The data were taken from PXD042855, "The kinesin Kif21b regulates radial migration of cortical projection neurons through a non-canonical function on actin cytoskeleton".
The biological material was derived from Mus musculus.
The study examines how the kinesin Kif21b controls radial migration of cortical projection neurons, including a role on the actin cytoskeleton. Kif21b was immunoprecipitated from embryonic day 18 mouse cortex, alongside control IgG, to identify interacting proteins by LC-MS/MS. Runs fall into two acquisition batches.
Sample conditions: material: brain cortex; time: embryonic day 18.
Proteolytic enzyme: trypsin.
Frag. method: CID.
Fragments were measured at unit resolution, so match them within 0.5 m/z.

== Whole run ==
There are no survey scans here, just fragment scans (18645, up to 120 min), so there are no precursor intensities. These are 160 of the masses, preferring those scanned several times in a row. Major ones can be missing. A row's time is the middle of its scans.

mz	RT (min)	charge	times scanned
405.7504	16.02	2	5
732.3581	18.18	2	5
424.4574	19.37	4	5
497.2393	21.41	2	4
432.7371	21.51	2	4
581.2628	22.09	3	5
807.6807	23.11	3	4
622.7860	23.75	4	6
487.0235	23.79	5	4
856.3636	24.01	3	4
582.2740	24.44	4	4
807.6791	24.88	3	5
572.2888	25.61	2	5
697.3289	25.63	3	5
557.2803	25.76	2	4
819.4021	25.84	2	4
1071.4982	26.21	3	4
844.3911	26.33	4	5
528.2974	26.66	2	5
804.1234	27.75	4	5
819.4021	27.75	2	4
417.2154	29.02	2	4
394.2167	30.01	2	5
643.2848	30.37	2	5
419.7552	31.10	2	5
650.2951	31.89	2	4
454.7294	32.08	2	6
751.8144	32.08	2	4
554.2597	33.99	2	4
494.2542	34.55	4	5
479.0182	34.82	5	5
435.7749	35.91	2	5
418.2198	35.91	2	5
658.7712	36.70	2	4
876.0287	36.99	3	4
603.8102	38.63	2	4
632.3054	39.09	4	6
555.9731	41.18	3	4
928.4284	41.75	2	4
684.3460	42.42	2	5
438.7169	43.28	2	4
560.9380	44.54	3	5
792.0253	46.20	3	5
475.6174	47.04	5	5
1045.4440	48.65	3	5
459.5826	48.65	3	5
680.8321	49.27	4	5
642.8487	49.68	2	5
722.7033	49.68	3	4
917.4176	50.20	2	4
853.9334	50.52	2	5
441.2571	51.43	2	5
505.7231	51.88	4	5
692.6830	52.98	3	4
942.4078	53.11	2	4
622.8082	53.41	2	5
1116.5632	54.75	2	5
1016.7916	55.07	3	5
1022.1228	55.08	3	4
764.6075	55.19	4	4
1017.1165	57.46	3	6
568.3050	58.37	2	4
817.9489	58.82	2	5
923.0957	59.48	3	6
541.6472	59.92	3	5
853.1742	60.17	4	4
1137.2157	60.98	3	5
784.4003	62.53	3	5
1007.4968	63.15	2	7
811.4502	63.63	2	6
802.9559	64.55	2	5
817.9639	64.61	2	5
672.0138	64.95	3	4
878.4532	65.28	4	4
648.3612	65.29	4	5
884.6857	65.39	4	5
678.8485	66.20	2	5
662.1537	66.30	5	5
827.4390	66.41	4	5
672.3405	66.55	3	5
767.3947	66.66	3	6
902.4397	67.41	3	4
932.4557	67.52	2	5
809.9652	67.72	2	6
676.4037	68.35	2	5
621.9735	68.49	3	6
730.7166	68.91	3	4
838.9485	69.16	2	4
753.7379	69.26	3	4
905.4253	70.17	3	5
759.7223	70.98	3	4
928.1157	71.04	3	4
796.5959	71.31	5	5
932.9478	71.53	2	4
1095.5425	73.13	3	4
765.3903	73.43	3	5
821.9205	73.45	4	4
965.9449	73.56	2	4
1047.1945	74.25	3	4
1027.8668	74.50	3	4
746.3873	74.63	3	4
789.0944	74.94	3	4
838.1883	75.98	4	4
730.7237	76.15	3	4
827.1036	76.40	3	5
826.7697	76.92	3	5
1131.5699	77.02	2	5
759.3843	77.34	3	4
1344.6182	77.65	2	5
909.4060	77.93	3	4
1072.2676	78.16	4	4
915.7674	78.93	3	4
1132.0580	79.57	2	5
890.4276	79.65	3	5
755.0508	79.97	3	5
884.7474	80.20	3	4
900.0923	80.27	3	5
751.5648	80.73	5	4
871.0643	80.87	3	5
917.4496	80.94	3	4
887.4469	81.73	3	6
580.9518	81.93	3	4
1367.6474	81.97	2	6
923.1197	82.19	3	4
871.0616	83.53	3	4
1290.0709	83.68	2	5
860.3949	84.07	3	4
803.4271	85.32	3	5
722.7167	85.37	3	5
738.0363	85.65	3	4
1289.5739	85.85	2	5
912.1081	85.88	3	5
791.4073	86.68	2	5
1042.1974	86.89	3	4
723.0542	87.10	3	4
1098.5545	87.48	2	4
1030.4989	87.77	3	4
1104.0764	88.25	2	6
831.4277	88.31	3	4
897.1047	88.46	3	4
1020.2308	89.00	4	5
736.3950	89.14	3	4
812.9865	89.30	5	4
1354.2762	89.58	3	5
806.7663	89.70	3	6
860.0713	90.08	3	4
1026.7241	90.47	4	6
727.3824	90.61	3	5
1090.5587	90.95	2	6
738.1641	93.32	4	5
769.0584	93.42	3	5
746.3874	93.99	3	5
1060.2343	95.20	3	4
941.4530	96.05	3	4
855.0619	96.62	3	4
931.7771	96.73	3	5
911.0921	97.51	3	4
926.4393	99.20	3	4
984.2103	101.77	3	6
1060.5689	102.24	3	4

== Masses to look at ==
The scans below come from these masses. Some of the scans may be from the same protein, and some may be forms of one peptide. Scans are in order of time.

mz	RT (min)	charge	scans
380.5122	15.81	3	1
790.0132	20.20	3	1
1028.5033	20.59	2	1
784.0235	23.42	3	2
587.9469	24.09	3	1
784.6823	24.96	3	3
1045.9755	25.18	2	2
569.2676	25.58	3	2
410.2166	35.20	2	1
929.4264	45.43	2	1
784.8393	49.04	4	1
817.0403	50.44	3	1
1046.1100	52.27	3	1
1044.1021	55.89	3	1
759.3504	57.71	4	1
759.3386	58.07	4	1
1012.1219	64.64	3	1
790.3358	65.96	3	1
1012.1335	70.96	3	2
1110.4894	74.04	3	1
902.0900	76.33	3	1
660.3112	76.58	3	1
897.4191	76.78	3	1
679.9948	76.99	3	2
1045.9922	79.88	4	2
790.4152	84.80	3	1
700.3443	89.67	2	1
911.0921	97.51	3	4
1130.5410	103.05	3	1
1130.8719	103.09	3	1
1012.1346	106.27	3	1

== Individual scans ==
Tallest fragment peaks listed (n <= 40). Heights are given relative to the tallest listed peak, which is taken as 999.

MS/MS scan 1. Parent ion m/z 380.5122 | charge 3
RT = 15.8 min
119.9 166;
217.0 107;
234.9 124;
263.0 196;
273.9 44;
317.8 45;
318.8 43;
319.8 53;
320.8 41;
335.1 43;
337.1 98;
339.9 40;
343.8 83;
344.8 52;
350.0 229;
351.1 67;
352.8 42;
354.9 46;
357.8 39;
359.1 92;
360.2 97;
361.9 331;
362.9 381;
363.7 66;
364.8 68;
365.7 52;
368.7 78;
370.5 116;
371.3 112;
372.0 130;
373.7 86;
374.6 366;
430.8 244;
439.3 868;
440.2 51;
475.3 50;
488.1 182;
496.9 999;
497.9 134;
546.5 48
Proposed peptides: {"FDETTADGRK": "98%"}
Protein: Fatty acid-binding protein 5 (Fabp5, Q05816)
Ions assigned: 496.9 y9²⁺, 439.3 y8²⁺, 263.0 b2, 360.2 y3, 273.9 y5²⁺

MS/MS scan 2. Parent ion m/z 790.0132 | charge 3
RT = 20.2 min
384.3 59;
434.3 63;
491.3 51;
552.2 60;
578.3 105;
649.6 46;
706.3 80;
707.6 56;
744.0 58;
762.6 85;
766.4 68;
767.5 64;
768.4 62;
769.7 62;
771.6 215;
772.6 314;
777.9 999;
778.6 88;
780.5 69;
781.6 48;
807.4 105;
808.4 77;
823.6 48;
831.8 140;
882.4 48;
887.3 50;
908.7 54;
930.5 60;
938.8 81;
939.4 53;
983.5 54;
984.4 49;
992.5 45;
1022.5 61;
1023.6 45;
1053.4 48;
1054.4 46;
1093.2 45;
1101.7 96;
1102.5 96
Proposed peptides: {"APNTPASGAN[Deamidated]GDGSM[Oxidation]SQTQSGSTVK selected as M+1": "65%", "APNTPASGAN[Deamidated]GDGSM[Oxidation]SQ[Deamidated]TQSGSTVK": "15%"}
Protein: Protease 1 (P15636, Achromobacter lyticus), a common contaminant
Ions assigned (top candidate): 831.8 b18²⁺, 578.3 y6, 807.4 y8, 938.8 b20²⁺, 434.3 y4, 1022.5 y10, 552.2 b6, 384.3 b4, 939.4 b11, 491.3 y5, 882.4 b10, 992.5 y21²⁺, 1023.6 y10 isotope

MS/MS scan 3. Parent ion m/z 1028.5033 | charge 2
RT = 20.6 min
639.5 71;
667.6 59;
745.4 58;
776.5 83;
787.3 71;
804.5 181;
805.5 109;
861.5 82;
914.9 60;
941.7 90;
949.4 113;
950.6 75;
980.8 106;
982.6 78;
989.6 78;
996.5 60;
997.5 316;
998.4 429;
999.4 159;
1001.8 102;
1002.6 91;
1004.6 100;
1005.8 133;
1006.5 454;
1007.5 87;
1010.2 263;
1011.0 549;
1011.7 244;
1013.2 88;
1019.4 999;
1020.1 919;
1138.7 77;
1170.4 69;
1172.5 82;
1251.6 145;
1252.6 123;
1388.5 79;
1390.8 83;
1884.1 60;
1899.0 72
Proposed peptides: {"RVLGQLHGGPSSC[Carbamidomethyl]SATGTNR selected as M+1": "50%", "RVLGQLHGGPSSC[Carbamidomethyl]SATGTN[Deamidated]R": "5%"}
Protein: Protease 1 (P15636, Achromobacter lyticus), a common contaminant, if the peptide is right
Ions assigned (top candidate): 1019.4 precursor-H2O²⁺, 997.5 b10-H2O, 804.5 b7, 1251.6 y13, 1252.6 y13 isotope, 805.5 b7 isotope, 776.5 a7, 861.5 b8, 1172.5 b12-NH3, 1388.5 y14, 1899.0 y19, 787.3 b7-NH3, 639.5 a6, 667.6 b6, 745.4 b15-H2O²⁺

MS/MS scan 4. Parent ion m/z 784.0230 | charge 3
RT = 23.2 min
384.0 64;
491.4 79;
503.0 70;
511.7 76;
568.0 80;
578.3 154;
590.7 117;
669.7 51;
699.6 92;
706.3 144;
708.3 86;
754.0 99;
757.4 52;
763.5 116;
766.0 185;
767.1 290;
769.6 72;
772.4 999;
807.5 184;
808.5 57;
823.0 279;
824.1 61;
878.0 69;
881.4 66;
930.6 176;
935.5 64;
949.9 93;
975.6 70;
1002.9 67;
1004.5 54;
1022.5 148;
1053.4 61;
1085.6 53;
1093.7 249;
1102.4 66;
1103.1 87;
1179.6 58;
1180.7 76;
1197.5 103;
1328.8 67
Proposed peptides: {"APNTPASGANGDGSMSQTQSGSTVK": "90%"}
Protein: Protease 1 (P15636, Achromobacter lyticus), a common contaminant
Ions assigned: 772.4 b17²⁺, 823.0 b18²⁺, 1093.7 b24-H2O²⁺, 807.5 y8, 930.6 b20²⁺, 578.3 y6, 1022.5 y10, 706.3 y7, 763.5 b17-H2O²⁺, 1197.5 b14, 949.9 b21-H2O²⁺, 708.3 b16²⁺, 511.7 y10²⁺, 878.0 b19-H2O²⁺, 1102.4 b24²⁺, 881.4 b10, 1053.4 b12, 808.5 y8 isotope, 1004.5 y10-H2O

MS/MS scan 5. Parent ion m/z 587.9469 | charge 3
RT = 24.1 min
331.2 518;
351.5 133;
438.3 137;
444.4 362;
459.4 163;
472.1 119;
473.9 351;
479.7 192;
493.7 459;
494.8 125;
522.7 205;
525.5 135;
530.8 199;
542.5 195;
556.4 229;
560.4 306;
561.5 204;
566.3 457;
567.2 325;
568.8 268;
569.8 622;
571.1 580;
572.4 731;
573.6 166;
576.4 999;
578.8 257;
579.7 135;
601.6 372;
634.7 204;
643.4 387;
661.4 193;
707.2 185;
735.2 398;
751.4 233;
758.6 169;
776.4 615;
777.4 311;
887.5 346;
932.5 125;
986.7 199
Proposed peptides: {"[Carbamidomethyl]-ADGNSVTQGVDTTQPSK": "60%"}
Ions assigned: 776.4 y7, 331.2 y3, 493.7 b10²⁺, 643.4 b13-H2O²⁺ or y6-H2O, 444.4 b9²⁺, 887.5 b9, 777.4 y7 isotope, 560.4 y5, 986.7 b10, 530.8 y10²⁺, 542.5 b11-H2O²⁺ or y5-H2O, 661.4 y6, 459.4 y4, 438.3 y8²⁺, 932.5 y9

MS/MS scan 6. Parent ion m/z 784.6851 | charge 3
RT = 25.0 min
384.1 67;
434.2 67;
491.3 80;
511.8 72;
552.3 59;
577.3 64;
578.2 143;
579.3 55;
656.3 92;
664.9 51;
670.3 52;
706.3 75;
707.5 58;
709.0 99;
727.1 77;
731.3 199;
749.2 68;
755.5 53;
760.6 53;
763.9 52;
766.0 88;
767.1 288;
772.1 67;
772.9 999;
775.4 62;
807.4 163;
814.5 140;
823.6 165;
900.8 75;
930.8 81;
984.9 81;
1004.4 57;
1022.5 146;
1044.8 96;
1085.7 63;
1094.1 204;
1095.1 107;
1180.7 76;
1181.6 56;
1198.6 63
Proposed peptides: {"APNTPASGAN[Deamidated]GDGSMSQTQSGSTVK selected as M+1": "90%"}
Protein: Protease 1 (P15636, Achromobacter lyticus), a common contaminant
Ions assigned: 772.9 b17²⁺, 1094.1 b24-H2O²⁺, 823.6 b18²⁺, 807.4 y8, 1022.5 y10, 578.2 y6, 814.5 b18-H2O²⁺, 709.0 b16²⁺, 656.3 b15-H2O²⁺, 930.8 b20²⁺, 491.3 y5, 706.3 y7, 900.8 y19²⁺, 511.8 y10²⁺, 749.2 b9-H2O, 384.1 b4, 434.2 y4, 577.3 y11²⁺, 1198.6 b14, 552.3 b6, 1004.4 y10-H2O, 579.3 y6 isotope, 763.9 b17-H2O²⁺

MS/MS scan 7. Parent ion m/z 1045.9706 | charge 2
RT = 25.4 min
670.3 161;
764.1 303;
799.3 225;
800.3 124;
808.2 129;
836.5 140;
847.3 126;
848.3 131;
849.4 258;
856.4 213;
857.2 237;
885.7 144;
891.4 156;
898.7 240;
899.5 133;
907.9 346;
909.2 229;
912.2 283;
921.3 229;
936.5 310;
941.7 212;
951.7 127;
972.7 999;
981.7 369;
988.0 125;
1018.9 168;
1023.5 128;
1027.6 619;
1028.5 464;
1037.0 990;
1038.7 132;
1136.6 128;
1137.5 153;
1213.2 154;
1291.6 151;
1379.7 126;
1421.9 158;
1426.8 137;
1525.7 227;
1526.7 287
Proposed peptides: {"SYQ[Deamidated]SVTC[Carbamidomethyl]QVTHEGHTVEK": "30%", "SYQSVTC[Carbamidomethyl]QVTHEGHTVEK selected as M+1": "30%", "SYQSVTC[Carbamidomethyl]Q[Deamidated]VTHEGHTVEK": "30%"}
Ions assigned (top candidate): 1037.0 precursor-H2O²⁺, 936.5 y8, 1525.7 y13, 799.3 y7 or a7, 856.4 y15²⁺, 670.3 y6, 1137.5 b10-H2O, 1136.6 y10

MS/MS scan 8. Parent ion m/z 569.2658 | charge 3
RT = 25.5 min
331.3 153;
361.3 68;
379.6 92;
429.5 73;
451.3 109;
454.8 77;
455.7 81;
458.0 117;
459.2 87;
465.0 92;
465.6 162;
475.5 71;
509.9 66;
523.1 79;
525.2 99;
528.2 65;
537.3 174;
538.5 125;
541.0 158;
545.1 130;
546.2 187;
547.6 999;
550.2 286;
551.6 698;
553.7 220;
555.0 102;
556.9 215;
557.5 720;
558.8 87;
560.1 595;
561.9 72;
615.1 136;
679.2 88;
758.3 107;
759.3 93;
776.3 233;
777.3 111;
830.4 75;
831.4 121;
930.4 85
Proposed peptides: {"ADGN[Deamidated]SVTQGVDTTQPSK": "75%", "ADGNSVTQ[Deamidated]GVDTTQPSK": "5%"}
Ions assigned (top candidate): 560.1 y5, 776.3 y7, 465.6 b10²⁺, 331.3 y3 or y6²⁺, 545.1 b6, 831.4 b9, 777.3 y7 isotope, 758.3 y7-H2O, 679.2 b14-H2O²⁺, 930.4 b10, 523.1 b11²⁺, 528.2 b6-NH3

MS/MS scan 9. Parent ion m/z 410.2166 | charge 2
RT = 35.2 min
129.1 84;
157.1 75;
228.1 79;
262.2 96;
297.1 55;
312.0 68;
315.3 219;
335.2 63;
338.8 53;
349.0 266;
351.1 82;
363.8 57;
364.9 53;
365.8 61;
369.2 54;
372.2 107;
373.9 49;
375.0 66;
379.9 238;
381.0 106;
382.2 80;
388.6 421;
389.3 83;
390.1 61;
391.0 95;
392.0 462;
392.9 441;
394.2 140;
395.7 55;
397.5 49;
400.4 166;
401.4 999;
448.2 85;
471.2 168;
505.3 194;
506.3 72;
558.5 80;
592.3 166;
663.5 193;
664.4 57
Proposed peptides: {"[Carbamyl]-LASGVSSR": "90%"}
Ions assigned: 401.4 precursor-H2O²⁺, 349.0 y3, 315.3 b3, 505.3 y5, 663.5 y7, 471.2 b5, 592.3 y6, 372.2 b4, 262.2 y2, 448.2 y4, 129.1 a1, 228.1 b2, 506.3 y5 isotope, 664.4 y7 isotope, 297.1 b3-H2O

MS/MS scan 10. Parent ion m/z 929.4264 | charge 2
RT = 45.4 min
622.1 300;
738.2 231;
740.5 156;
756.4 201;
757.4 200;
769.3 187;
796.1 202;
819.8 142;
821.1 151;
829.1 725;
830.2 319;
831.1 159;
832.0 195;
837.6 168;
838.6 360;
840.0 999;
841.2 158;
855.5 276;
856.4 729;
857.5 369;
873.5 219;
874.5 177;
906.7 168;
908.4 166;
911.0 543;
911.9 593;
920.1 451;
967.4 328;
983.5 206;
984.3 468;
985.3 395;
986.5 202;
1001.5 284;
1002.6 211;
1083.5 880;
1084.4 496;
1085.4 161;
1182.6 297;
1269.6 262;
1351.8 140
Proposed peptides: {"VTQGTTSVVQSFN[Deamidated]RGDC[Carbamidomethyl] selected as M+1": "90%"}
Ions assigned: 840.0 b16²⁺, 1083.5 y9, 856.4 y7, 829.1 y15²⁺, 1084.4 y9 isotope, 984.3 y8, 920.1 precursor-H2O²⁺, 857.5 y7 isotope, 622.1 y5, 1182.6 y10, 1001.5 b10, 855.5 b9-H2O, 1269.6 y11, 873.5 b9, 1002.6 b10 isotope, 983.5 b10-H2O, 756.4 b8-H2O, 769.3 y6

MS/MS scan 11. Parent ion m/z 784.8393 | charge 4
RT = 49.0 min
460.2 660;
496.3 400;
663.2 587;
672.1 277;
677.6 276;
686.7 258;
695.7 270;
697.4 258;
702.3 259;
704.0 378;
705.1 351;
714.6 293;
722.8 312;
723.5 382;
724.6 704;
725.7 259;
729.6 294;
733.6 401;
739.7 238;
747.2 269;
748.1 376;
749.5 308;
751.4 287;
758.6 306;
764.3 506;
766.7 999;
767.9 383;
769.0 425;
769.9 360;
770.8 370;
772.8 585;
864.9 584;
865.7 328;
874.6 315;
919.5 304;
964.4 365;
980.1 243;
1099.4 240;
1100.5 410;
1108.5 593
Proposed peptides: {"SDEYN[Deamidated]SHDEYTC[Carbamidomethyl]QVAQGSGSPVVQSFSR selected as M+1": "50%", "SDEYNSHDEYTC[Carbamidomethyl]QVAQ[Deamidated]GSGSPVVQSFSR selected as M+1": "20%"}
Ions assigned (top candidate): 496.3 y4, 723.5 y6, 704.0 y14²⁺, 919.5 y8, 672.1 b11²⁺, 697.4 b6

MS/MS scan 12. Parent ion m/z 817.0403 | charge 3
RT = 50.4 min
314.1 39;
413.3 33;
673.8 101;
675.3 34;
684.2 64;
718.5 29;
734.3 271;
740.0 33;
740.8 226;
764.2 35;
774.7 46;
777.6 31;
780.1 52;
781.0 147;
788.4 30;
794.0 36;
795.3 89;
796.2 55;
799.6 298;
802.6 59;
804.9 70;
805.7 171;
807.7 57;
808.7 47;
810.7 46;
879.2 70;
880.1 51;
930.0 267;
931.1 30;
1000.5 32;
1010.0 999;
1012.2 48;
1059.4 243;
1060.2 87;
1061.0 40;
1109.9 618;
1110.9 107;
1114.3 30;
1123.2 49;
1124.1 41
Proposed peptides: {"TETVC[Carbamidomethyl]TFQDGALVQ[Deamidated]HQQWDGK": "25%", "TETVC[Carbamidomethyl]TFQDGALVQHQ[Deamidated]QWDGK": "25%", "TETVC[Carbamidomethyl]TFQDGALVQHQQ[Deamidated]WDGK": "20%", "TETVC[Carbamidomethyl]TFQ[Deamidated]DGALVQHQQWDGK": "15%"}
Protein: Fatty acid-binding protein 5 (Fabp5, Q05816)
Ions assigned (top candidate): 1010.0 y17²⁺, 1109.9 y19²⁺, 930.0 y16²⁺, 1059.4 y18²⁺, 740.8 y19³⁺, 805.7 y14²⁺, 673.8 y17³⁺, 314.1 b3-H2O, 413.3 b4-H2O

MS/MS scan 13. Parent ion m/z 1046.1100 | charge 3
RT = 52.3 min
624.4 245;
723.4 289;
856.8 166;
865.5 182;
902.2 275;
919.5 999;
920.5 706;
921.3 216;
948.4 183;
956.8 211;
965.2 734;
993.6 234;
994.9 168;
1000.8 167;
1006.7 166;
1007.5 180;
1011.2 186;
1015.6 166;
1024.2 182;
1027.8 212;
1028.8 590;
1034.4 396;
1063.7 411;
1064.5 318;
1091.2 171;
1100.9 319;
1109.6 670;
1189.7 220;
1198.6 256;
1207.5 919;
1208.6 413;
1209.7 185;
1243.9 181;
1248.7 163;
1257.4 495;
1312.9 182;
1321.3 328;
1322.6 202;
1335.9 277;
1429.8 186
Proposed peptides: {"SDEYN[Deamidated]SHDEYTC[Carbamidomethyl]Q[Deamidated]VAQGSGSPVVQSFSR": "45%", "SDEYN[Deamidated]SHDEYTC[Carbamidomethyl]QVAQ[Deamidated]GSGSPVVQSFSR": "15%", "SDEYNSHDEYTC[Carbamidomethyl]Q[Deamidated]VAQ[Deamidated]GSGSPVVQSFSR": "15%", "SDEYN[Deamidated]SHDEYTC[Carbamidomethyl]QVAQGSGSPVVQSFSR selected as M+1": "10%"}
Ions assigned (top candidate): 919.5 y8, 1207.5 y12 or b22²⁺, 965.2 b16²⁺, 920.5 y8 isotope, 1109.6 b20²⁺, 1257.4 b23²⁺, 1063.7 y10, 1321.3 b24²⁺, 723.4 y6, 1335.9 y13, 1198.6 b22-H2O²⁺, 624.4 y5, 1189.7 y12-H2O, 948.4 y18²⁺, 1006.7 y9

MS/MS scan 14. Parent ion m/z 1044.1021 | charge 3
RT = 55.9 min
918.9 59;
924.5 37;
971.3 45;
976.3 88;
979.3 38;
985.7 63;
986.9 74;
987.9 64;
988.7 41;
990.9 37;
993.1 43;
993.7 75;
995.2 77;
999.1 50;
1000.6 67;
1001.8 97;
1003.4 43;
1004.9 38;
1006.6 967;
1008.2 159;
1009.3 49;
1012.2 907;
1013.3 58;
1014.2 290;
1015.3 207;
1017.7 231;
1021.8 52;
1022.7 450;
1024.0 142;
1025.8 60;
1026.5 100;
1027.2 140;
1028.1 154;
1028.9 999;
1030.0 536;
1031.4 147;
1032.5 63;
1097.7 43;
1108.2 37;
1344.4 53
Proposed peptides: unassigned

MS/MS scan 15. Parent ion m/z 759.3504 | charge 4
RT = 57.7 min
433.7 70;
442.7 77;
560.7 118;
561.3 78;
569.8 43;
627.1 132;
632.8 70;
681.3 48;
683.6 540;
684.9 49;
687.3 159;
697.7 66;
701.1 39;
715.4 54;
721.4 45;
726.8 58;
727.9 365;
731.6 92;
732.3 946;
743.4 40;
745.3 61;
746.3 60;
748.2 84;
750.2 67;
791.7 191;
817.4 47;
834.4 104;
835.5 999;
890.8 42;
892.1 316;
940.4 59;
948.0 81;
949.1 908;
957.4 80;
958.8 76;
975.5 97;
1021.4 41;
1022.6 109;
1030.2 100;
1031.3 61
Proposed peptides: {"TPQNSADC[Carbamidomethyl]TYNLSSTLTLTSTQ[Deamidated]YN[Deamidated]SHK": "65%", "TPQNSADC[Carbamidomethyl]TYNLSSTLTLTSTQYN[Deamidated]SHK selected as M+1": "5%"}
Ions assigned (top candidate): 835.5 y15²⁺, 949.1 y17²⁺, 892.1 y16²⁺, 791.7 y14²⁺, 687.3 y18³⁺, 627.1 y17-H2O³⁺ or b11²⁺, 975.5 b9, 748.2 y13²⁺, 957.4 b9-H2O, 726.8 b13²⁺

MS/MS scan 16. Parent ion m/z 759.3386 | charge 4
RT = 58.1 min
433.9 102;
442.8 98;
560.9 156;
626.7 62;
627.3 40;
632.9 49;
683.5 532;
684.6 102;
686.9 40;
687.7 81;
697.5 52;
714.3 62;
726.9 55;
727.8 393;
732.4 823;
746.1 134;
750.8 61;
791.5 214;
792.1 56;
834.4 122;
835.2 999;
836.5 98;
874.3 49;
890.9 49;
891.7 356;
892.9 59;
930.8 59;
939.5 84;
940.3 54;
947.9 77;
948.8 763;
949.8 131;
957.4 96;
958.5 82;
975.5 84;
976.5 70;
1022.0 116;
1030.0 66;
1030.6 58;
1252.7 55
Proposed peptides: {"TPQNSADC[Carbamidomethyl]TYNLSSTLTLTSTQYN[Deamidated]SHK selected as M+1": "55%", "TPQNSADC[Carbamidomethyl]TYNLSSTLTLTSTQ[Deamidated]YNSHK selected as M+1": "15%", "TPQNSADC[Carbamidomethyl]TYN[Deamidated]LSSTLTLTSTQYN[Deamidated]SHK": "5%", "TPQNSADC[Carbamidomethyl]TYN[Deamidated]LSSTLTLTSTQ[Deamidated]YNSHK": "5%"}
Ions assigned (top candidate): 835.2 y15²⁺, 948.8 y17²⁺, 683.5 b12²⁺, 891.7 y16²⁺, 791.5 y14²⁺, 836.5 y22³⁺, 957.4 b9-H2O, 975.5 b9, 939.5 y17-H2O²⁺, 1030.0 y18²⁺, 714.3 b7, 726.9 b13²⁺, 1252.7 b11, 874.3 b8, 632.9 y17³⁺

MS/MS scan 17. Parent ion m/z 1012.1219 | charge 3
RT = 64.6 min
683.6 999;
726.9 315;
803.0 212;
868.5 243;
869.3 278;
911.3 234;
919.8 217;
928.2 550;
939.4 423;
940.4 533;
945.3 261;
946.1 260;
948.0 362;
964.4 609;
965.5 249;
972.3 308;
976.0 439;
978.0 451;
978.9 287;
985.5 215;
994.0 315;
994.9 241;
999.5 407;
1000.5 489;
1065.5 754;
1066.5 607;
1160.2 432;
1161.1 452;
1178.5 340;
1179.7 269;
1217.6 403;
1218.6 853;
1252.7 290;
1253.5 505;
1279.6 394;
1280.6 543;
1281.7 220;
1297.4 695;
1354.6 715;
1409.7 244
Proposed peptides: {"TPQ[Deamidated]NSADC[Carbamidomethyl]TYNLSSTLTLTSTQYNSHK selected as M+1": "25%", "TPQ[Deamidated]N[Deamidated]SADC[Carbamidomethyl]TYNLSSTLTLTSTQYNSHK": "15%", "TPQNSADC[Carbamidomethyl]TYN[Deamidated]LSSTLTLTSTQ[Deamidated]YNSHK": "10%", "TPQNSADC[Carbamidomethyl]TYN[Deamidated]LSSTLTLTSTQYN[Deamidated]SHK": "10%"}
Ions assigned (top candidate): 1065.5 y9, 964.4 y8, 1066.5 y9 isotope, 928.2 b17²⁺, 1253.5 b11, 976.0 b18-H2O²⁺, 1160.2 y20²⁺, 1217.6 y21²⁺, 1279.6 y11, 948.0 y17²⁺, 1178.5 y10, 869.3 b16-H2O²⁺ or b16-NH3²⁺, 1179.7 y10 isotope, 965.5 y8 isotope

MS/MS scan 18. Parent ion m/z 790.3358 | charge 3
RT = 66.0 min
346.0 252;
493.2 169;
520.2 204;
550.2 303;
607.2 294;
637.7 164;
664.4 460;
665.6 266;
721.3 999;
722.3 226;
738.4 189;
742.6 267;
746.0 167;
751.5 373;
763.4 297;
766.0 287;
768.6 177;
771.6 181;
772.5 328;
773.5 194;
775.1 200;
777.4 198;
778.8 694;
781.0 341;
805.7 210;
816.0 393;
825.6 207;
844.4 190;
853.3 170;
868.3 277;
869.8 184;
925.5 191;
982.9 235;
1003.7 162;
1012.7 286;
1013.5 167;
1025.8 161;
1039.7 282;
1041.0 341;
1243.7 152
Proposed peptides: {"SHISPSRESGEEYESGSGSNSW": "75%"}
Protein: Filaggrin-2 (FLG2, Q5D862, Homo sapiens), a common contaminant, if the peptide is right
Ions assigned: 721.3 b13-H2O²⁺, 781.0 y8, 550.2 y5, 1039.7 b20²⁺, 982.9 b19²⁺, 493.2 y4

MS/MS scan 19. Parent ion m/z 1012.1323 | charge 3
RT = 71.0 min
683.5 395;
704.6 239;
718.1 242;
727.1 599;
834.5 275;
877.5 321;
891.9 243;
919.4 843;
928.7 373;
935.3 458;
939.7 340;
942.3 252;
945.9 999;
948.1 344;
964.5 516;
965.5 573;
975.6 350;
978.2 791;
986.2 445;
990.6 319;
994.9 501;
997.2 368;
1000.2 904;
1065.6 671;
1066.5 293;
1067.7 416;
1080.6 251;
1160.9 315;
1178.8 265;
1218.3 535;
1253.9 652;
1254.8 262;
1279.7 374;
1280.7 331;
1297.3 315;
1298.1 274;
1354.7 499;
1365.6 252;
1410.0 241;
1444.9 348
Proposed peptides: {"TPQN[Deamidated]SADC[Carbamidomethyl]TYN[Deamidated]LSSTLTLTSTQYNSHK": "40%", "TPQNSADC[Carbamidomethyl]TYNLSSTLTLTSTQ[Deamidated]YNSHK selected as M+1": "25%", "TPQ[Deamidated]NSADC[Carbamidomethyl]TYN[Deamidated]LSSTLTLTSTQYNSHK": "15%"}
Ions assigned (top candidate): 1065.6 y9, 1253.9 y22²⁺, 1218.3 y21²⁺, 964.5 y8, 1354.7 y24²⁺, 1279.7 y11, 1444.9 b26²⁺, 1280.7 y11 isotope, 877.5 y7, 1297.3 y23²⁺, 1160.9 y20²⁺, 1066.5 y9 isotope, 834.5 y15²⁺, 1178.8 y10, 1080.6 y19²⁺, 1410.0 y25-H2O²⁺

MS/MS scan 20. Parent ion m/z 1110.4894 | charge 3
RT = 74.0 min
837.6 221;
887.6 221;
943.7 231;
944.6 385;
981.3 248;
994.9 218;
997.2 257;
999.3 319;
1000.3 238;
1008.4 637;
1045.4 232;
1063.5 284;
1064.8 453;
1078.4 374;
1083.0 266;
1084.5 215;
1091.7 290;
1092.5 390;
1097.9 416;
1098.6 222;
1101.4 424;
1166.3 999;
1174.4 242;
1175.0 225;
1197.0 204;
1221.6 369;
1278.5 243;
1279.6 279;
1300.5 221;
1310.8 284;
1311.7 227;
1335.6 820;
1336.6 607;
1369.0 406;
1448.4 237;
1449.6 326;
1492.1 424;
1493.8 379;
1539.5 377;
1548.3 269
Proposed peptides: {"ESESC[Carbamidomethyl]DC[Carbamidomethyl]LQGFQ[Deamidated]LTHSLGGGTGSGMGTLLISK selected as M+1": "60%", "ESESC[Carbamidomethyl]DC[Carbamidomethyl]LQ[Deamidated]GFQLTHSLGGGTGSGMGTLLISK selected as M+1": "10%", "ESESC[Carbamidomethyl]DC[Carbamidomethyl]LQ[Deamidated]GFQ[Deamidated]LTHSLGGGTGSGMGTLLISK": "10%"}
Protein: Tubulin beta-2A chain (Tubb2a, Q7TMM9) (or a close relative)
Ions assigned (top candidate): 1166.3 b10, 1335.6 y15, 1008.4 y21²⁺, 1336.6 y15 isotope, 1492.1 y29²⁺ or b29²⁺, 1369.0 y27²⁺, 1221.6 y13, 1063.5 y11, 1548.3 b30²⁺, 1083.0 b20²⁺, 981.3 b8, 1278.5 y14, 1174.4 y24²⁺, 1045.4 b19-H2O²⁺, 887.6 y19²⁺, 1197.0 b23-NH3²⁺ or b23-H2O²⁺

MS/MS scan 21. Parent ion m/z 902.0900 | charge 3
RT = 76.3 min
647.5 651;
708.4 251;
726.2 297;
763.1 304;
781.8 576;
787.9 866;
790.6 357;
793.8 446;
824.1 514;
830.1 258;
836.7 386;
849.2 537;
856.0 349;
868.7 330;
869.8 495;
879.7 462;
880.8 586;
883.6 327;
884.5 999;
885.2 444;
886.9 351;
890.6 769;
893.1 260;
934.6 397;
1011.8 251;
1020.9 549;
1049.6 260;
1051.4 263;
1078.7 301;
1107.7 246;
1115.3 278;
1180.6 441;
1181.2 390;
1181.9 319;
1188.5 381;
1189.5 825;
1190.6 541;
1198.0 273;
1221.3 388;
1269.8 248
Proposed peptides: {"YFP[Oxidation]DVTVTWEVDGTTQTTGIENSK": "20%", "YFPDVTVTW[Oxidation]EVDGTTQTTGIENSK": "15%"}
Ions assigned (top candidate): 647.5 y6, 849.2 y8, 790.6 y15²⁺, 883.6 y16²⁺, 1078.7 y10, 726.2 y14²⁺ or b12-H2O²⁺, 1198.0 y22²⁺, 1107.7 b9-H2O

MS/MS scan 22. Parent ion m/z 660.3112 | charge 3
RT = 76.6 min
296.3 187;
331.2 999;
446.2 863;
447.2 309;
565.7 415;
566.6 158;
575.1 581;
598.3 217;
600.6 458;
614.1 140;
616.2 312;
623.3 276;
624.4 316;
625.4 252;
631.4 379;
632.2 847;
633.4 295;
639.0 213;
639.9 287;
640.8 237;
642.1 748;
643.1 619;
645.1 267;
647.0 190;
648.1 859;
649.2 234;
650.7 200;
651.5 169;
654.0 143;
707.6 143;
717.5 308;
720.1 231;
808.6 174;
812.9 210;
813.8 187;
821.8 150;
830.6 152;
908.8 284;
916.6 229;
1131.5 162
Proposed peptides: no peptide assigned

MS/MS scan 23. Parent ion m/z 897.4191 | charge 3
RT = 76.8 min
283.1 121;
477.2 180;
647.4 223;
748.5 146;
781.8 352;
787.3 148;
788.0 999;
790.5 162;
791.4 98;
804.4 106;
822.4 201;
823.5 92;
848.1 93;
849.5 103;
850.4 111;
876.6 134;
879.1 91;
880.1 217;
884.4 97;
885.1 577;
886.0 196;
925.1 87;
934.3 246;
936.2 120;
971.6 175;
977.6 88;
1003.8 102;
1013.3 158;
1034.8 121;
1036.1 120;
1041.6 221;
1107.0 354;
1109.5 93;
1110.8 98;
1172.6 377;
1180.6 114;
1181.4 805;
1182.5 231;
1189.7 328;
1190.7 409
Proposed peptides: {"YFPDVTVTWEVDGTTQ[Deamidated]TTGIENSK selected as M+1": "90%"}
Ions assigned: 1107.0 b20²⁺, 647.4 y6, 1041.6 b19-H2O²⁺, 822.4 b7, 477.2 y4, 971.6 b17²⁺, 1013.3 b18-H2O²⁺, 748.5 y7, 283.1 a2, 1034.8 y19²⁺, 1180.6 y11, 804.4 b7-H2O, 849.5 y8, 884.4 y16²⁺, 1109.5 b9, 823.5 b7 isotope

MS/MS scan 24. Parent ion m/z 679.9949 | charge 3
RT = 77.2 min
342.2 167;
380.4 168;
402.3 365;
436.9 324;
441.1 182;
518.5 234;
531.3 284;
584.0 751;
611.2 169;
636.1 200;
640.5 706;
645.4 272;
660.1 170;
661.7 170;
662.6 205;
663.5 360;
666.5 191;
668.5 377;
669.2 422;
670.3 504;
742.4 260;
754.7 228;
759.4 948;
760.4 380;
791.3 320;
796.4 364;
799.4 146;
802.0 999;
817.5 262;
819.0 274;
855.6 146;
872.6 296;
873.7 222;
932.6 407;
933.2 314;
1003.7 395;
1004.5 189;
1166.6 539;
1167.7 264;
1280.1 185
Proposed peptides: {"AAAEAANC[Carbamidomethyl]IMEM[Oxidation]LKDEVR": "60%", "AAAEAANC[Carbamidomethyl]IM[Oxidation]EMLKDEVR": "30%"}
Protein: type I protein arginine methyltransferase (Prmt1, A0A171KXD3)
Ions assigned (top candidate): 759.4 y6 or b8, 584.0 y9²⁺, 640.5 y10²⁺ or b12²⁺, 1166.6 y9, 932.6 b17²⁺, 1003.7 b10, 436.9 b9²⁺, 872.6 b9, 1167.7 y9 isotope, 742.4 b8-NH3, 518.5 y4, 380.4 y6²⁺ or b8²⁺

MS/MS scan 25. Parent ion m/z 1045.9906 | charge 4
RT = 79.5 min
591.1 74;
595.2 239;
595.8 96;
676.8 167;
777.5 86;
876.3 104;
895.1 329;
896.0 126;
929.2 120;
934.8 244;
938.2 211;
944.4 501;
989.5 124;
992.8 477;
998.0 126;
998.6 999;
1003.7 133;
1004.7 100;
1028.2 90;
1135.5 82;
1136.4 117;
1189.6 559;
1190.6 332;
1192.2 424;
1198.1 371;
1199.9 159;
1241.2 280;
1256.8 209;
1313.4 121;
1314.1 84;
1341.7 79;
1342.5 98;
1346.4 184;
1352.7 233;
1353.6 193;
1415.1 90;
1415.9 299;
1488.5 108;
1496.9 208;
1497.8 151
Proposed peptides: {"VYTM[Oxidation]GPPREELSSRSVSLTC[Carbamidomethyl]MINGFYPSDISVEWEK": "35%", "VYTMGPPREELSSRSVSLTC[Carbamidomethyl]M[Oxidation]INGFYPSDISVEWEK": "25%"}
Ions assigned (top candidate): 998.6 b26³⁺, 1189.6 y10, 1190.6 y10 isotope, 895.1 b24³⁺, 1352.7 y11, 1496.9 b26²⁺, 1353.6 y11 isotope, 676.8 y11²⁺, 1199.9 b21²⁺, 1003.7 b18²⁺, 1313.4 b23²⁺, 1415.1 b25²⁺, 777.5 y6, 1341.7 b24²⁺, 591.1 y4

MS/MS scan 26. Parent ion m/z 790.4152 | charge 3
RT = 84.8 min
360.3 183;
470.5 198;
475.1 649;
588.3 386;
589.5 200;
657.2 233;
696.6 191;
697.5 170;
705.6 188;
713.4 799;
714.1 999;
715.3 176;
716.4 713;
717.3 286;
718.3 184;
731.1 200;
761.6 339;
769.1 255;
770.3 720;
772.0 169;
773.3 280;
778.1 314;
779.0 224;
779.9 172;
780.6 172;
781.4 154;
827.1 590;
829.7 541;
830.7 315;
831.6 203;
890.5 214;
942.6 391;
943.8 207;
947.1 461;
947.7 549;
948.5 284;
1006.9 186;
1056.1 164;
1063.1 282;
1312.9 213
Proposed peptides: {"NQILNLTTDNAN[Deamidated]ILLQIDNAR selected as M+1": "75%"}
Protein: Keratin, type I cytoskeletal 10 (KRT10, P13645, Homo sapiens) (or a close relative), a common contaminant, if the peptide is right
Ions assigned: 714.1 b13²⁺, 770.3 b14²⁺, 716.4 y6, 475.1 y4, 827.1 b15²⁺, 947.7 b17²⁺, 942.6 y8, 588.3 y5, 761.6 b14-H2O²⁺, 717.3 y6 isotope, 657.2 b12²⁺, 589.5 y5 isotope, 1006.9 y18²⁺, 360.3 y3

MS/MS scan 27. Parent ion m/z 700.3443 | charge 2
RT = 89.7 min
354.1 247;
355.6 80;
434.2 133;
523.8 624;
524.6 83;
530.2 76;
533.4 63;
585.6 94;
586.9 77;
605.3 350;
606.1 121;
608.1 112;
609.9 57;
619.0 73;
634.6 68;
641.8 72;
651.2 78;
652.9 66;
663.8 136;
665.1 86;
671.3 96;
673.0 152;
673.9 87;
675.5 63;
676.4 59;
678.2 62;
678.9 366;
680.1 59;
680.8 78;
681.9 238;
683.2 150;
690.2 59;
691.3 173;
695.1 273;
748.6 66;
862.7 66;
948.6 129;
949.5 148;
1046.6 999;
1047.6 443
Proposed peptides: {"[Carbamyl]-FYPSDITVTWK": "75%"}
Ions assigned: 1046.6 y9, 523.8 y9²⁺, 1047.6 y9 isotope, 605.3 y10²⁺, 354.1 b2, 691.3 precursor-H2O²⁺, 949.5 y8, 434.2 y3, 948.6 b8-H2O, 533.4 y4

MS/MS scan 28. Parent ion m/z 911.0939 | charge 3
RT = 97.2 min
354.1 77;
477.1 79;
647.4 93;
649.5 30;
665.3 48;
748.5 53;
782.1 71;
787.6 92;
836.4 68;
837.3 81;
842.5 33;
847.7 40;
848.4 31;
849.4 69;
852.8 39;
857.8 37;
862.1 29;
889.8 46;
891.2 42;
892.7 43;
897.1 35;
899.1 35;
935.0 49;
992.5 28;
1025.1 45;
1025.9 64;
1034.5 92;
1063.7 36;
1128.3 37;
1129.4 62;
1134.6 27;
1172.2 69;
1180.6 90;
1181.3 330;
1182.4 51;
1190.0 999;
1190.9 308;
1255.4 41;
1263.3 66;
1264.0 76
Proposed peptides: {"[Carbamyl]-YFPDVTVTWEVDGTTQTTGIENSK": "35%"}
Ions assigned: 1190.0 y22²⁺, 647.4 y6, 1180.6 y22-H2O²⁺, 837.3 a7, 477.1 y4, 354.1 b2, 849.4 y8, 1263.3 y23²⁺, 665.3 b5, 1128.3 b20²⁺, 992.5 b17²⁺, 1134.6 b9-H2O

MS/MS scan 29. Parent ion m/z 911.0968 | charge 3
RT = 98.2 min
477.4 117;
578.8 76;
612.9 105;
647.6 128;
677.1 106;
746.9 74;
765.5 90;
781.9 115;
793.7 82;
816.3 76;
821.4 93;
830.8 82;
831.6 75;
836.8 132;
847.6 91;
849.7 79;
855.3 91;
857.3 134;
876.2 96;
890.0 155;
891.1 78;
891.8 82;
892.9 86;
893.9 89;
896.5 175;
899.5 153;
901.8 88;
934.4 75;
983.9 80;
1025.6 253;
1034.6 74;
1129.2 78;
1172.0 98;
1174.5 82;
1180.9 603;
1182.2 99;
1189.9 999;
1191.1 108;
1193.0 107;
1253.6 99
Proposed peptides: {"[Carbamyl]-YFPDVTVTWEVDGTTQTTGIENSK": "30%"}
Ions assigned: 1189.9 y22²⁺, 1180.9 y22-H2O²⁺, 477.4 y4, 1193.0 b21²⁺, 1253.6 a10, 849.7 y8, 831.6 y8-H2O

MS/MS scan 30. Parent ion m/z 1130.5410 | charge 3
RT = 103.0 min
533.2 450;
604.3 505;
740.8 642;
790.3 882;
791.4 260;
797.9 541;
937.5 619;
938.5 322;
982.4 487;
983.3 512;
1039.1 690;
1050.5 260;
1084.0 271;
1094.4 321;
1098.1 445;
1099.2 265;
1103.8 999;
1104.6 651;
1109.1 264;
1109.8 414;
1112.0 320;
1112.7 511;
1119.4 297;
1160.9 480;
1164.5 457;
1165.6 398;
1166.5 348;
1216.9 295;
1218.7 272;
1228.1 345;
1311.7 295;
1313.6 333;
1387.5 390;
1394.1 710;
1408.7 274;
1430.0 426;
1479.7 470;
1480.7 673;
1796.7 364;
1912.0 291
Proposed peptides: {"ATYATSDFTLLELNNAANPAFNLFWAGWDR": "90%"}
Protein: Protease 1 (P15636, Achromobacter lyticus), a common contaminant
Ions assigned: 1103.8 y19²⁺, 790.3 y6, 1394.1 b25²⁺, 1039.1 y18²⁺, 937.5 y7, 604.3 y5, 982.4 y17²⁺, 1479.7 y12, 1164.5 y9, 533.2 y4, 1165.6 y9 isotope, 1796.7 b17, 1313.6 b12, 938.5 y7 isotope, 1216.9 y21²⁺, 1311.7 y10, 1408.7 b13-H2O, 791.4 y6 isotope, 1050.5 y8

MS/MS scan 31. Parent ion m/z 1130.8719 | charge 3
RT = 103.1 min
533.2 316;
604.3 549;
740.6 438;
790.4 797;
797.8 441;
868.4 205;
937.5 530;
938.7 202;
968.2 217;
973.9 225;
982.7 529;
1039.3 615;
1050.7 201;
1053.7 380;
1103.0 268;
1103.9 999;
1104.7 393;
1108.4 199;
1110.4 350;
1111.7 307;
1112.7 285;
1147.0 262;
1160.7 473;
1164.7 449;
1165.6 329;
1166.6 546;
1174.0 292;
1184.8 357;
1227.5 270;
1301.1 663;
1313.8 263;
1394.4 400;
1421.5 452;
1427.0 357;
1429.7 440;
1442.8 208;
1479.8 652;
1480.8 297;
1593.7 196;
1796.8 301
Proposed peptides: {"ATYATSDFTLLELNN[Deamidated]AANPAFNLFWAGWDR": "40%", "ATYATSDFTLLELN[Deamidated]NAANPAFNLFWAGWDR": "25%", "ATYATSDFTLLELNNAAN[Deamidated]PAFNLFWAGWDR": "20%"}
Protein: Protease 1 (P15636, Achromobacter lyticus), a common contaminant
Ions assigned (top candidate): 1103.9 y19²⁺, 790.4 y6, 1301.1 b24²⁺, 1479.8 y12, 1039.3 y18²⁺, 604.3 y5, 1166.6 b11-H2O, 937.5 y7, 1160.7 y20²⁺, 1164.7 y9, 1429.7 b26²⁺, 740.6 y12²⁺, 1394.4 b25²⁺, 1184.8 b11, 1165.6 y9 isotope, 533.2 y4, 1480.8 y12 isotope, 1227.5 b23²⁺, 1313.8 b12, 973.9 y17-H2O²⁺, 868.4 y15²⁺, 1050.7 y8, 1593.7 y13

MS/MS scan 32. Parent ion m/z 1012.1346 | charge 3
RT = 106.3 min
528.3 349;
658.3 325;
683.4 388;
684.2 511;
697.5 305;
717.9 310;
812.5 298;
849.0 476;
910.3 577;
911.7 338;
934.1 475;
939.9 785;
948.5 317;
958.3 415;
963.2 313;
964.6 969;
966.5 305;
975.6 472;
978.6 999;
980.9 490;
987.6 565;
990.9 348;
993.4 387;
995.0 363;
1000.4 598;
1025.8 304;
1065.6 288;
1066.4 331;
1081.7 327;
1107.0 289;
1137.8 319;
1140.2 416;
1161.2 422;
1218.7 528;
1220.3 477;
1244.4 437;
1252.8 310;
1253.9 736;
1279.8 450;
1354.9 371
Proposed peptides: {"TPQNSADC[Carbamidomethyl]TYNLSSTLTLTSTQYN[Deamidated]SHK selected as M+1": "15%", "TPQNSADC[Carbamidomethyl]TYNLSSTLTLTSTQ[Deamidated]YN[Deamidated]SHK": "15%", "TPQNSADC[Carbamidomethyl]TYN[Deamidated]LSSTLTLTSTQYNSHK selected as M+1": "10%"}
Ions assigned (top candidate): 1253.9 y22²⁺, 975.6 b9 or b18-H2O²⁺, 528.3 b5, 1066.4 y9, 948.5 y17²⁺

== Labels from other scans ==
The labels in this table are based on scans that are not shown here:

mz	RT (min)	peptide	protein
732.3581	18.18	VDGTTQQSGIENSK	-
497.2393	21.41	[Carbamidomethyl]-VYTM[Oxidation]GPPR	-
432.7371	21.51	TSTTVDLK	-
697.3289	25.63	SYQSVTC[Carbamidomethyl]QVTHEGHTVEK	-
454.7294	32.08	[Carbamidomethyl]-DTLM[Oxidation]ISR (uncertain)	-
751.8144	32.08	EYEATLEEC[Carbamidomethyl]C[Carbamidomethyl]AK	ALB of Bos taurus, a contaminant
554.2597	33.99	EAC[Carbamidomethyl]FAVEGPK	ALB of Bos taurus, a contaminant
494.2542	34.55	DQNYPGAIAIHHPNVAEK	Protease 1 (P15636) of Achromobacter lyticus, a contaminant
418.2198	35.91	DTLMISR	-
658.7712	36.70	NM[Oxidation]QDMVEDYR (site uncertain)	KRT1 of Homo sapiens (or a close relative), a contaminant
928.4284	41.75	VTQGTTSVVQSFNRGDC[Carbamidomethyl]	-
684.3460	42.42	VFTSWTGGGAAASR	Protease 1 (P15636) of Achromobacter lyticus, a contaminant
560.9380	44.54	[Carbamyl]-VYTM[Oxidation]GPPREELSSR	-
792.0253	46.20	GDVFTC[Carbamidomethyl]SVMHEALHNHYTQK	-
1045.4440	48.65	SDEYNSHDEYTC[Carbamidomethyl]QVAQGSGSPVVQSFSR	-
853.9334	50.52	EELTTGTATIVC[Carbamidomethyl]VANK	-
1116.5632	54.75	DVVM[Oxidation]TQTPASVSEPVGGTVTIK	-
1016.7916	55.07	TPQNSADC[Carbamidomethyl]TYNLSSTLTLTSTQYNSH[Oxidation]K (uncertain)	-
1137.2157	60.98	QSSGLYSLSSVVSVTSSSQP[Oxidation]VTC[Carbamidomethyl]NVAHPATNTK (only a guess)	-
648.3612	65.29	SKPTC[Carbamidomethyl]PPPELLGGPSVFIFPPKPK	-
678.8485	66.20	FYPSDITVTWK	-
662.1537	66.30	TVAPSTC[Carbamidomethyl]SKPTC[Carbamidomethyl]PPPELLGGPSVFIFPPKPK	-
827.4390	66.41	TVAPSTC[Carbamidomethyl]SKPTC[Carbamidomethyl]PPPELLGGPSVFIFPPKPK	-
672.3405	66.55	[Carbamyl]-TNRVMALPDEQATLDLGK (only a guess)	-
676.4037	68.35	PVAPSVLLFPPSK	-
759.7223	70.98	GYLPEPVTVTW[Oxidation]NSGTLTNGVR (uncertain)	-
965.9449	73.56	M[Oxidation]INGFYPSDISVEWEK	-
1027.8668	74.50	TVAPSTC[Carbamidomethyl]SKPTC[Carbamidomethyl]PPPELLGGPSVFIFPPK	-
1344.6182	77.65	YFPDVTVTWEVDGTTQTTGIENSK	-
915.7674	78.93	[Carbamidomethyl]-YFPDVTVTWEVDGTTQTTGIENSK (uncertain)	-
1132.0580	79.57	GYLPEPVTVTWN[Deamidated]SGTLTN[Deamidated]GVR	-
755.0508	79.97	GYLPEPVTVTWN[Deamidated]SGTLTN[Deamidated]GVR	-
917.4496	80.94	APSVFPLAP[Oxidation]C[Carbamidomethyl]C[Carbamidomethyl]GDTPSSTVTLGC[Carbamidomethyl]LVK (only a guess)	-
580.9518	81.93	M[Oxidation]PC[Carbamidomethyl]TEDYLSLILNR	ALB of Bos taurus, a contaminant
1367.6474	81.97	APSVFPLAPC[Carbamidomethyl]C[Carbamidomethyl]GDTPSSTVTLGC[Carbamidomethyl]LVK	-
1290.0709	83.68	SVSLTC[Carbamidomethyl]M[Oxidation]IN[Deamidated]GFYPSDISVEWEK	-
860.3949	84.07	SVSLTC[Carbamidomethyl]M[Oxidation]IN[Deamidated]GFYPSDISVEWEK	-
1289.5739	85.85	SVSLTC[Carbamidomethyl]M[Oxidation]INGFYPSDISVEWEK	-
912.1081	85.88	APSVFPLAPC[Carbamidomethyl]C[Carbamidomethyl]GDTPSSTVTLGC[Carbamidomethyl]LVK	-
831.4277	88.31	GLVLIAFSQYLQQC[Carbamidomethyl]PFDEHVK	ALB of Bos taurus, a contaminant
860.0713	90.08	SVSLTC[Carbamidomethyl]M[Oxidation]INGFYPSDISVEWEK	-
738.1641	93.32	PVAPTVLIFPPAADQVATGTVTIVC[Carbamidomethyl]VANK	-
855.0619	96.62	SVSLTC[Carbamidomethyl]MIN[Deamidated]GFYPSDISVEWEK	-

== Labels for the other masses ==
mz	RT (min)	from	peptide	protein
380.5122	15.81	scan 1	FDETTADGRK	Fabp5
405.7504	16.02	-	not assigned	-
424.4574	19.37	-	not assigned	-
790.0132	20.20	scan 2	APNTPASGAN[Deamidated]GDGSM[Oxidation]SQTQSGSTVK selected as M+1 (modification uncertain)	Protease 1 (P15636) of Achromobacter lyticus, a contaminant
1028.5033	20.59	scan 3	RVLGQLHGGPSSC[Carbamidomethyl]SATGTNR selected as M+1 (uncertain)	Protease 1 (P15636) of Achromobacter lyticus, a contaminant, if the peptide is right
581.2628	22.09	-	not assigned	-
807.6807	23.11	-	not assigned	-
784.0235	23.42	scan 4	APNTPASGANGDGSMSQTQSGSTVK	Protease 1 (P15636) of Achromobacter lyticus, a contaminant
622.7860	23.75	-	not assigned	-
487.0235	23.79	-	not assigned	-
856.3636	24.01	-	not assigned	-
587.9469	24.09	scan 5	[Carbamidomethyl]-ADGNSVTQGVDTTQPSK (uncertain)	-
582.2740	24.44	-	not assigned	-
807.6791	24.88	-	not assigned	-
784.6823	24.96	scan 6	APNTPASGAN[Deamidated]GDGSMSQTQSGSTVK selected as M+1	Protease 1 (P15636) of Achromobacter lyticus, a contaminant
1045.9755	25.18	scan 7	SYQ[Deamidated]SVTC[Carbamidomethyl]QVTHEGHTVEK (modification uncertain)	-
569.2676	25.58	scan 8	ADGN[Deamidated]SVTQGVDTTQPSK (uncertain)	-
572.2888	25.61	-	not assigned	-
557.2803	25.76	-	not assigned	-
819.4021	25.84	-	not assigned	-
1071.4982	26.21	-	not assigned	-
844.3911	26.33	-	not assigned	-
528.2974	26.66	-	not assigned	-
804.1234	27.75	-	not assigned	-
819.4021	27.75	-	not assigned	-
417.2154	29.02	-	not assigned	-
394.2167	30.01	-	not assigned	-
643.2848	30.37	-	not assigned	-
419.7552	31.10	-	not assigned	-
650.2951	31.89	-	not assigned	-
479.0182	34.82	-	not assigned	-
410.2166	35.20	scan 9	[Carbamyl]-LASGVSSR	-
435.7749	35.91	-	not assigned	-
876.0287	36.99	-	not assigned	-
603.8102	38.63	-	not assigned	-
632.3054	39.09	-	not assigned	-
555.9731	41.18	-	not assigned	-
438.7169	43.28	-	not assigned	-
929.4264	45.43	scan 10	VTQGTTSVVQSFN[Deamidated]RGDC[Carbamidomethyl] selected as M+1	-
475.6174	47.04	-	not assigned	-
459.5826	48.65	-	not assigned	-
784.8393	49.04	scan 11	SDEYN[Deamidated]SHDEYTC[Carbamidomethyl]QVAQGSGSPVVQSFSR selected as M+1 (uncertain)	-
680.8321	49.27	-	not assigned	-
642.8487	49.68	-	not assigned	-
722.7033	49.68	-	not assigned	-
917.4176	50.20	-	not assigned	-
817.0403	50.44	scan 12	TETVC[Carbamidomethyl]TFQDGALVQ[Deamidated]HQQWDGK (site uncertain)	Fabp5
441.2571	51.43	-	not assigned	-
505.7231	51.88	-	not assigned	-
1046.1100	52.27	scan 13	SDEYN[Deamidated]SHDEYTC[Carbamidomethyl]Q[Deamidated]VAQGSGSPVVQSFSR (modification uncertain)	-
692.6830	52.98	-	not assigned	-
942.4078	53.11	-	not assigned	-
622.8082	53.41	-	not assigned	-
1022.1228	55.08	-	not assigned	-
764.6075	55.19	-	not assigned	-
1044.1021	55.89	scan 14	not assigned	-
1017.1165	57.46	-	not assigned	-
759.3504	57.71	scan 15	TPQNSADC[Carbamidomethyl]TYNLSSTLTLTSTQ[Deamidated]YN[Deamidated]SHK (uncertain)	-
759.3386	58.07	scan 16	TPQNSADC[Carbamidomethyl]TYNLSSTLTLTSTQYN[Deamidated]SHK selected as M+1 (uncertain)	-
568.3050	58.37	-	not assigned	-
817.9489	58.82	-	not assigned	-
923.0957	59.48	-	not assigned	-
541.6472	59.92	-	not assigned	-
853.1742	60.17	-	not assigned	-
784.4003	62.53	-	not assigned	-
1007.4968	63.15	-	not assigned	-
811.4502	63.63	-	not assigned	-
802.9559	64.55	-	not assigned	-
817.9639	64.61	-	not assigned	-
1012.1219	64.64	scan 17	TPQ[Deamidated]NSADC[Carbamidomethyl]TYNLSSTLTLTSTQYNSHK selected as M+1 (only a guess)	-
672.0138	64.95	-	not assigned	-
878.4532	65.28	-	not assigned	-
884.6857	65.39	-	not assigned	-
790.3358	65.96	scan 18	SHISPSRESGEEYESGSGSNSW (uncertain)	FLG2 of Homo sapiens, a contaminant, if the peptide is right
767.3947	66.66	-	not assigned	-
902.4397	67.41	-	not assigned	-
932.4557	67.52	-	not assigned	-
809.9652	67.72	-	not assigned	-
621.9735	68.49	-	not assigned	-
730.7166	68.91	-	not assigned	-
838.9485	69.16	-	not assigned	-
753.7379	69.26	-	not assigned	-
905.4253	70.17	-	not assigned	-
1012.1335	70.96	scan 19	TPQN[Deamidated]SADC[Carbamidomethyl]TYN[Deamidated]LSSTLTLTSTQYNSHK (modification uncertain)	-
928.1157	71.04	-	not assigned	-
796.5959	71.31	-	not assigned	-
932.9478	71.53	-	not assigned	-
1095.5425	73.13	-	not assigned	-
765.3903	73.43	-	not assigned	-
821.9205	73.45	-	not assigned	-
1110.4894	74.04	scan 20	ESESC[Carbamidomethyl]DC[Carbamidomethyl]LQGFQ[Deamidated]LTHSLGGGTGSGMGTLLISK selected as M+1 (uncertain)	Tubb2a (or a close relative)
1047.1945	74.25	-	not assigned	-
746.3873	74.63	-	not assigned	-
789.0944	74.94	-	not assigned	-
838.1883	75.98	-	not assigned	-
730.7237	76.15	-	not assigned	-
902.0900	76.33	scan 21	YFP[Oxidation]DVTVTWEVDGTTQTTGIENSK (only a guess)	-
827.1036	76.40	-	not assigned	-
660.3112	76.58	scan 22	not assigned	-
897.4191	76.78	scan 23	YFPDVTVTWEVDGTTQ[Deamidated]TTGIENSK selected as M+1	-
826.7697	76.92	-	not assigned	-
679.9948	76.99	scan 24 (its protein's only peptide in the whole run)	AAAEAANC[Carbamidomethyl]IMEM[Oxidation]LKDEVR (site uncertain)	Prmt1 (rests on one peptide)
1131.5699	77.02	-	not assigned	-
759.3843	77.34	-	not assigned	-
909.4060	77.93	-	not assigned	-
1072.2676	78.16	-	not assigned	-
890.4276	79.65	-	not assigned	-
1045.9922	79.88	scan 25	VYTM[Oxidation]GPPREELSSRSVSLTC[Carbamidomethyl]MINGFYPSDISVEWEK (only a guess)	-
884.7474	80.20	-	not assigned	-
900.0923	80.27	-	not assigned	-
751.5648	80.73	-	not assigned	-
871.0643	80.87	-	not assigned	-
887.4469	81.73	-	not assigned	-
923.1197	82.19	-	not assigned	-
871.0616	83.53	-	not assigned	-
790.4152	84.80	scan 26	NQILNLTTDNAN[Deamidated]ILLQIDNAR selected as M+1 (uncertain)	KRT10 of Homo sapiens (or a close relative), a contaminant, if the peptide is right
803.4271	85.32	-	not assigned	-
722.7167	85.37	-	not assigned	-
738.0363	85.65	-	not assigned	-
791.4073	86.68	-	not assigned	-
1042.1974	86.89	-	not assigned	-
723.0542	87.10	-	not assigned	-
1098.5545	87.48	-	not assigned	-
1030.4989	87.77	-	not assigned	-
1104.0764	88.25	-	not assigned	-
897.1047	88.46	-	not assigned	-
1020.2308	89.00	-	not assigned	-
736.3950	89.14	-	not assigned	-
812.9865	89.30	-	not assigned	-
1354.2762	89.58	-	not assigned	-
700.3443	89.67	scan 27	[Carbamyl]-FYPSDITVTWK (uncertain)	-
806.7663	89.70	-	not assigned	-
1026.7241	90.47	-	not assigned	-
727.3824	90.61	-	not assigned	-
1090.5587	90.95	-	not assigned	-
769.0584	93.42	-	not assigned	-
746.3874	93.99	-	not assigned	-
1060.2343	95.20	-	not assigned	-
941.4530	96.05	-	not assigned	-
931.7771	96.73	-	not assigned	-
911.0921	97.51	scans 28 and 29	[Carbamyl]-YFPDVTVTWEVDGTTQTTGIENSK (only a guess)	-
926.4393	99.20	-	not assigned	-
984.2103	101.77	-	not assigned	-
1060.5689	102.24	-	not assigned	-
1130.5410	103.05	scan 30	ATYATSDFTLLELNNAANPAFNLFWAGWDR	Protease 1 (P15636) of Achromobacter lyticus, a contaminant
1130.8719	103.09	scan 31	ATYATSDFTLLELNN[Deamidated]AANPAFNLFWAGWDR (site uncertain)	Protease 1 (P15636) of Achromobacter lyticus, a contaminant
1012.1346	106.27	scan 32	TPQNSADC[Carbamidomethyl]TYNLSSTLTLTSTQYN[Deamidated]SHK selected as M+1 (only a guess)	-

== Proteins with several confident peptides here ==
- Scans 1 and 12: 2 peptides of Fatty acid-binding protein 5 (Fabp5, Q05816). These scans cover residues 73-103 of its 135 residues.
- Scans 2, 4, 6, 30 and 31: 2 peptides of Protease 1 (P15636, Achromobacter lyticus), a common contaminant. These scans cover residues 287-341 of its 653 residues. Scan 3 may belong here too.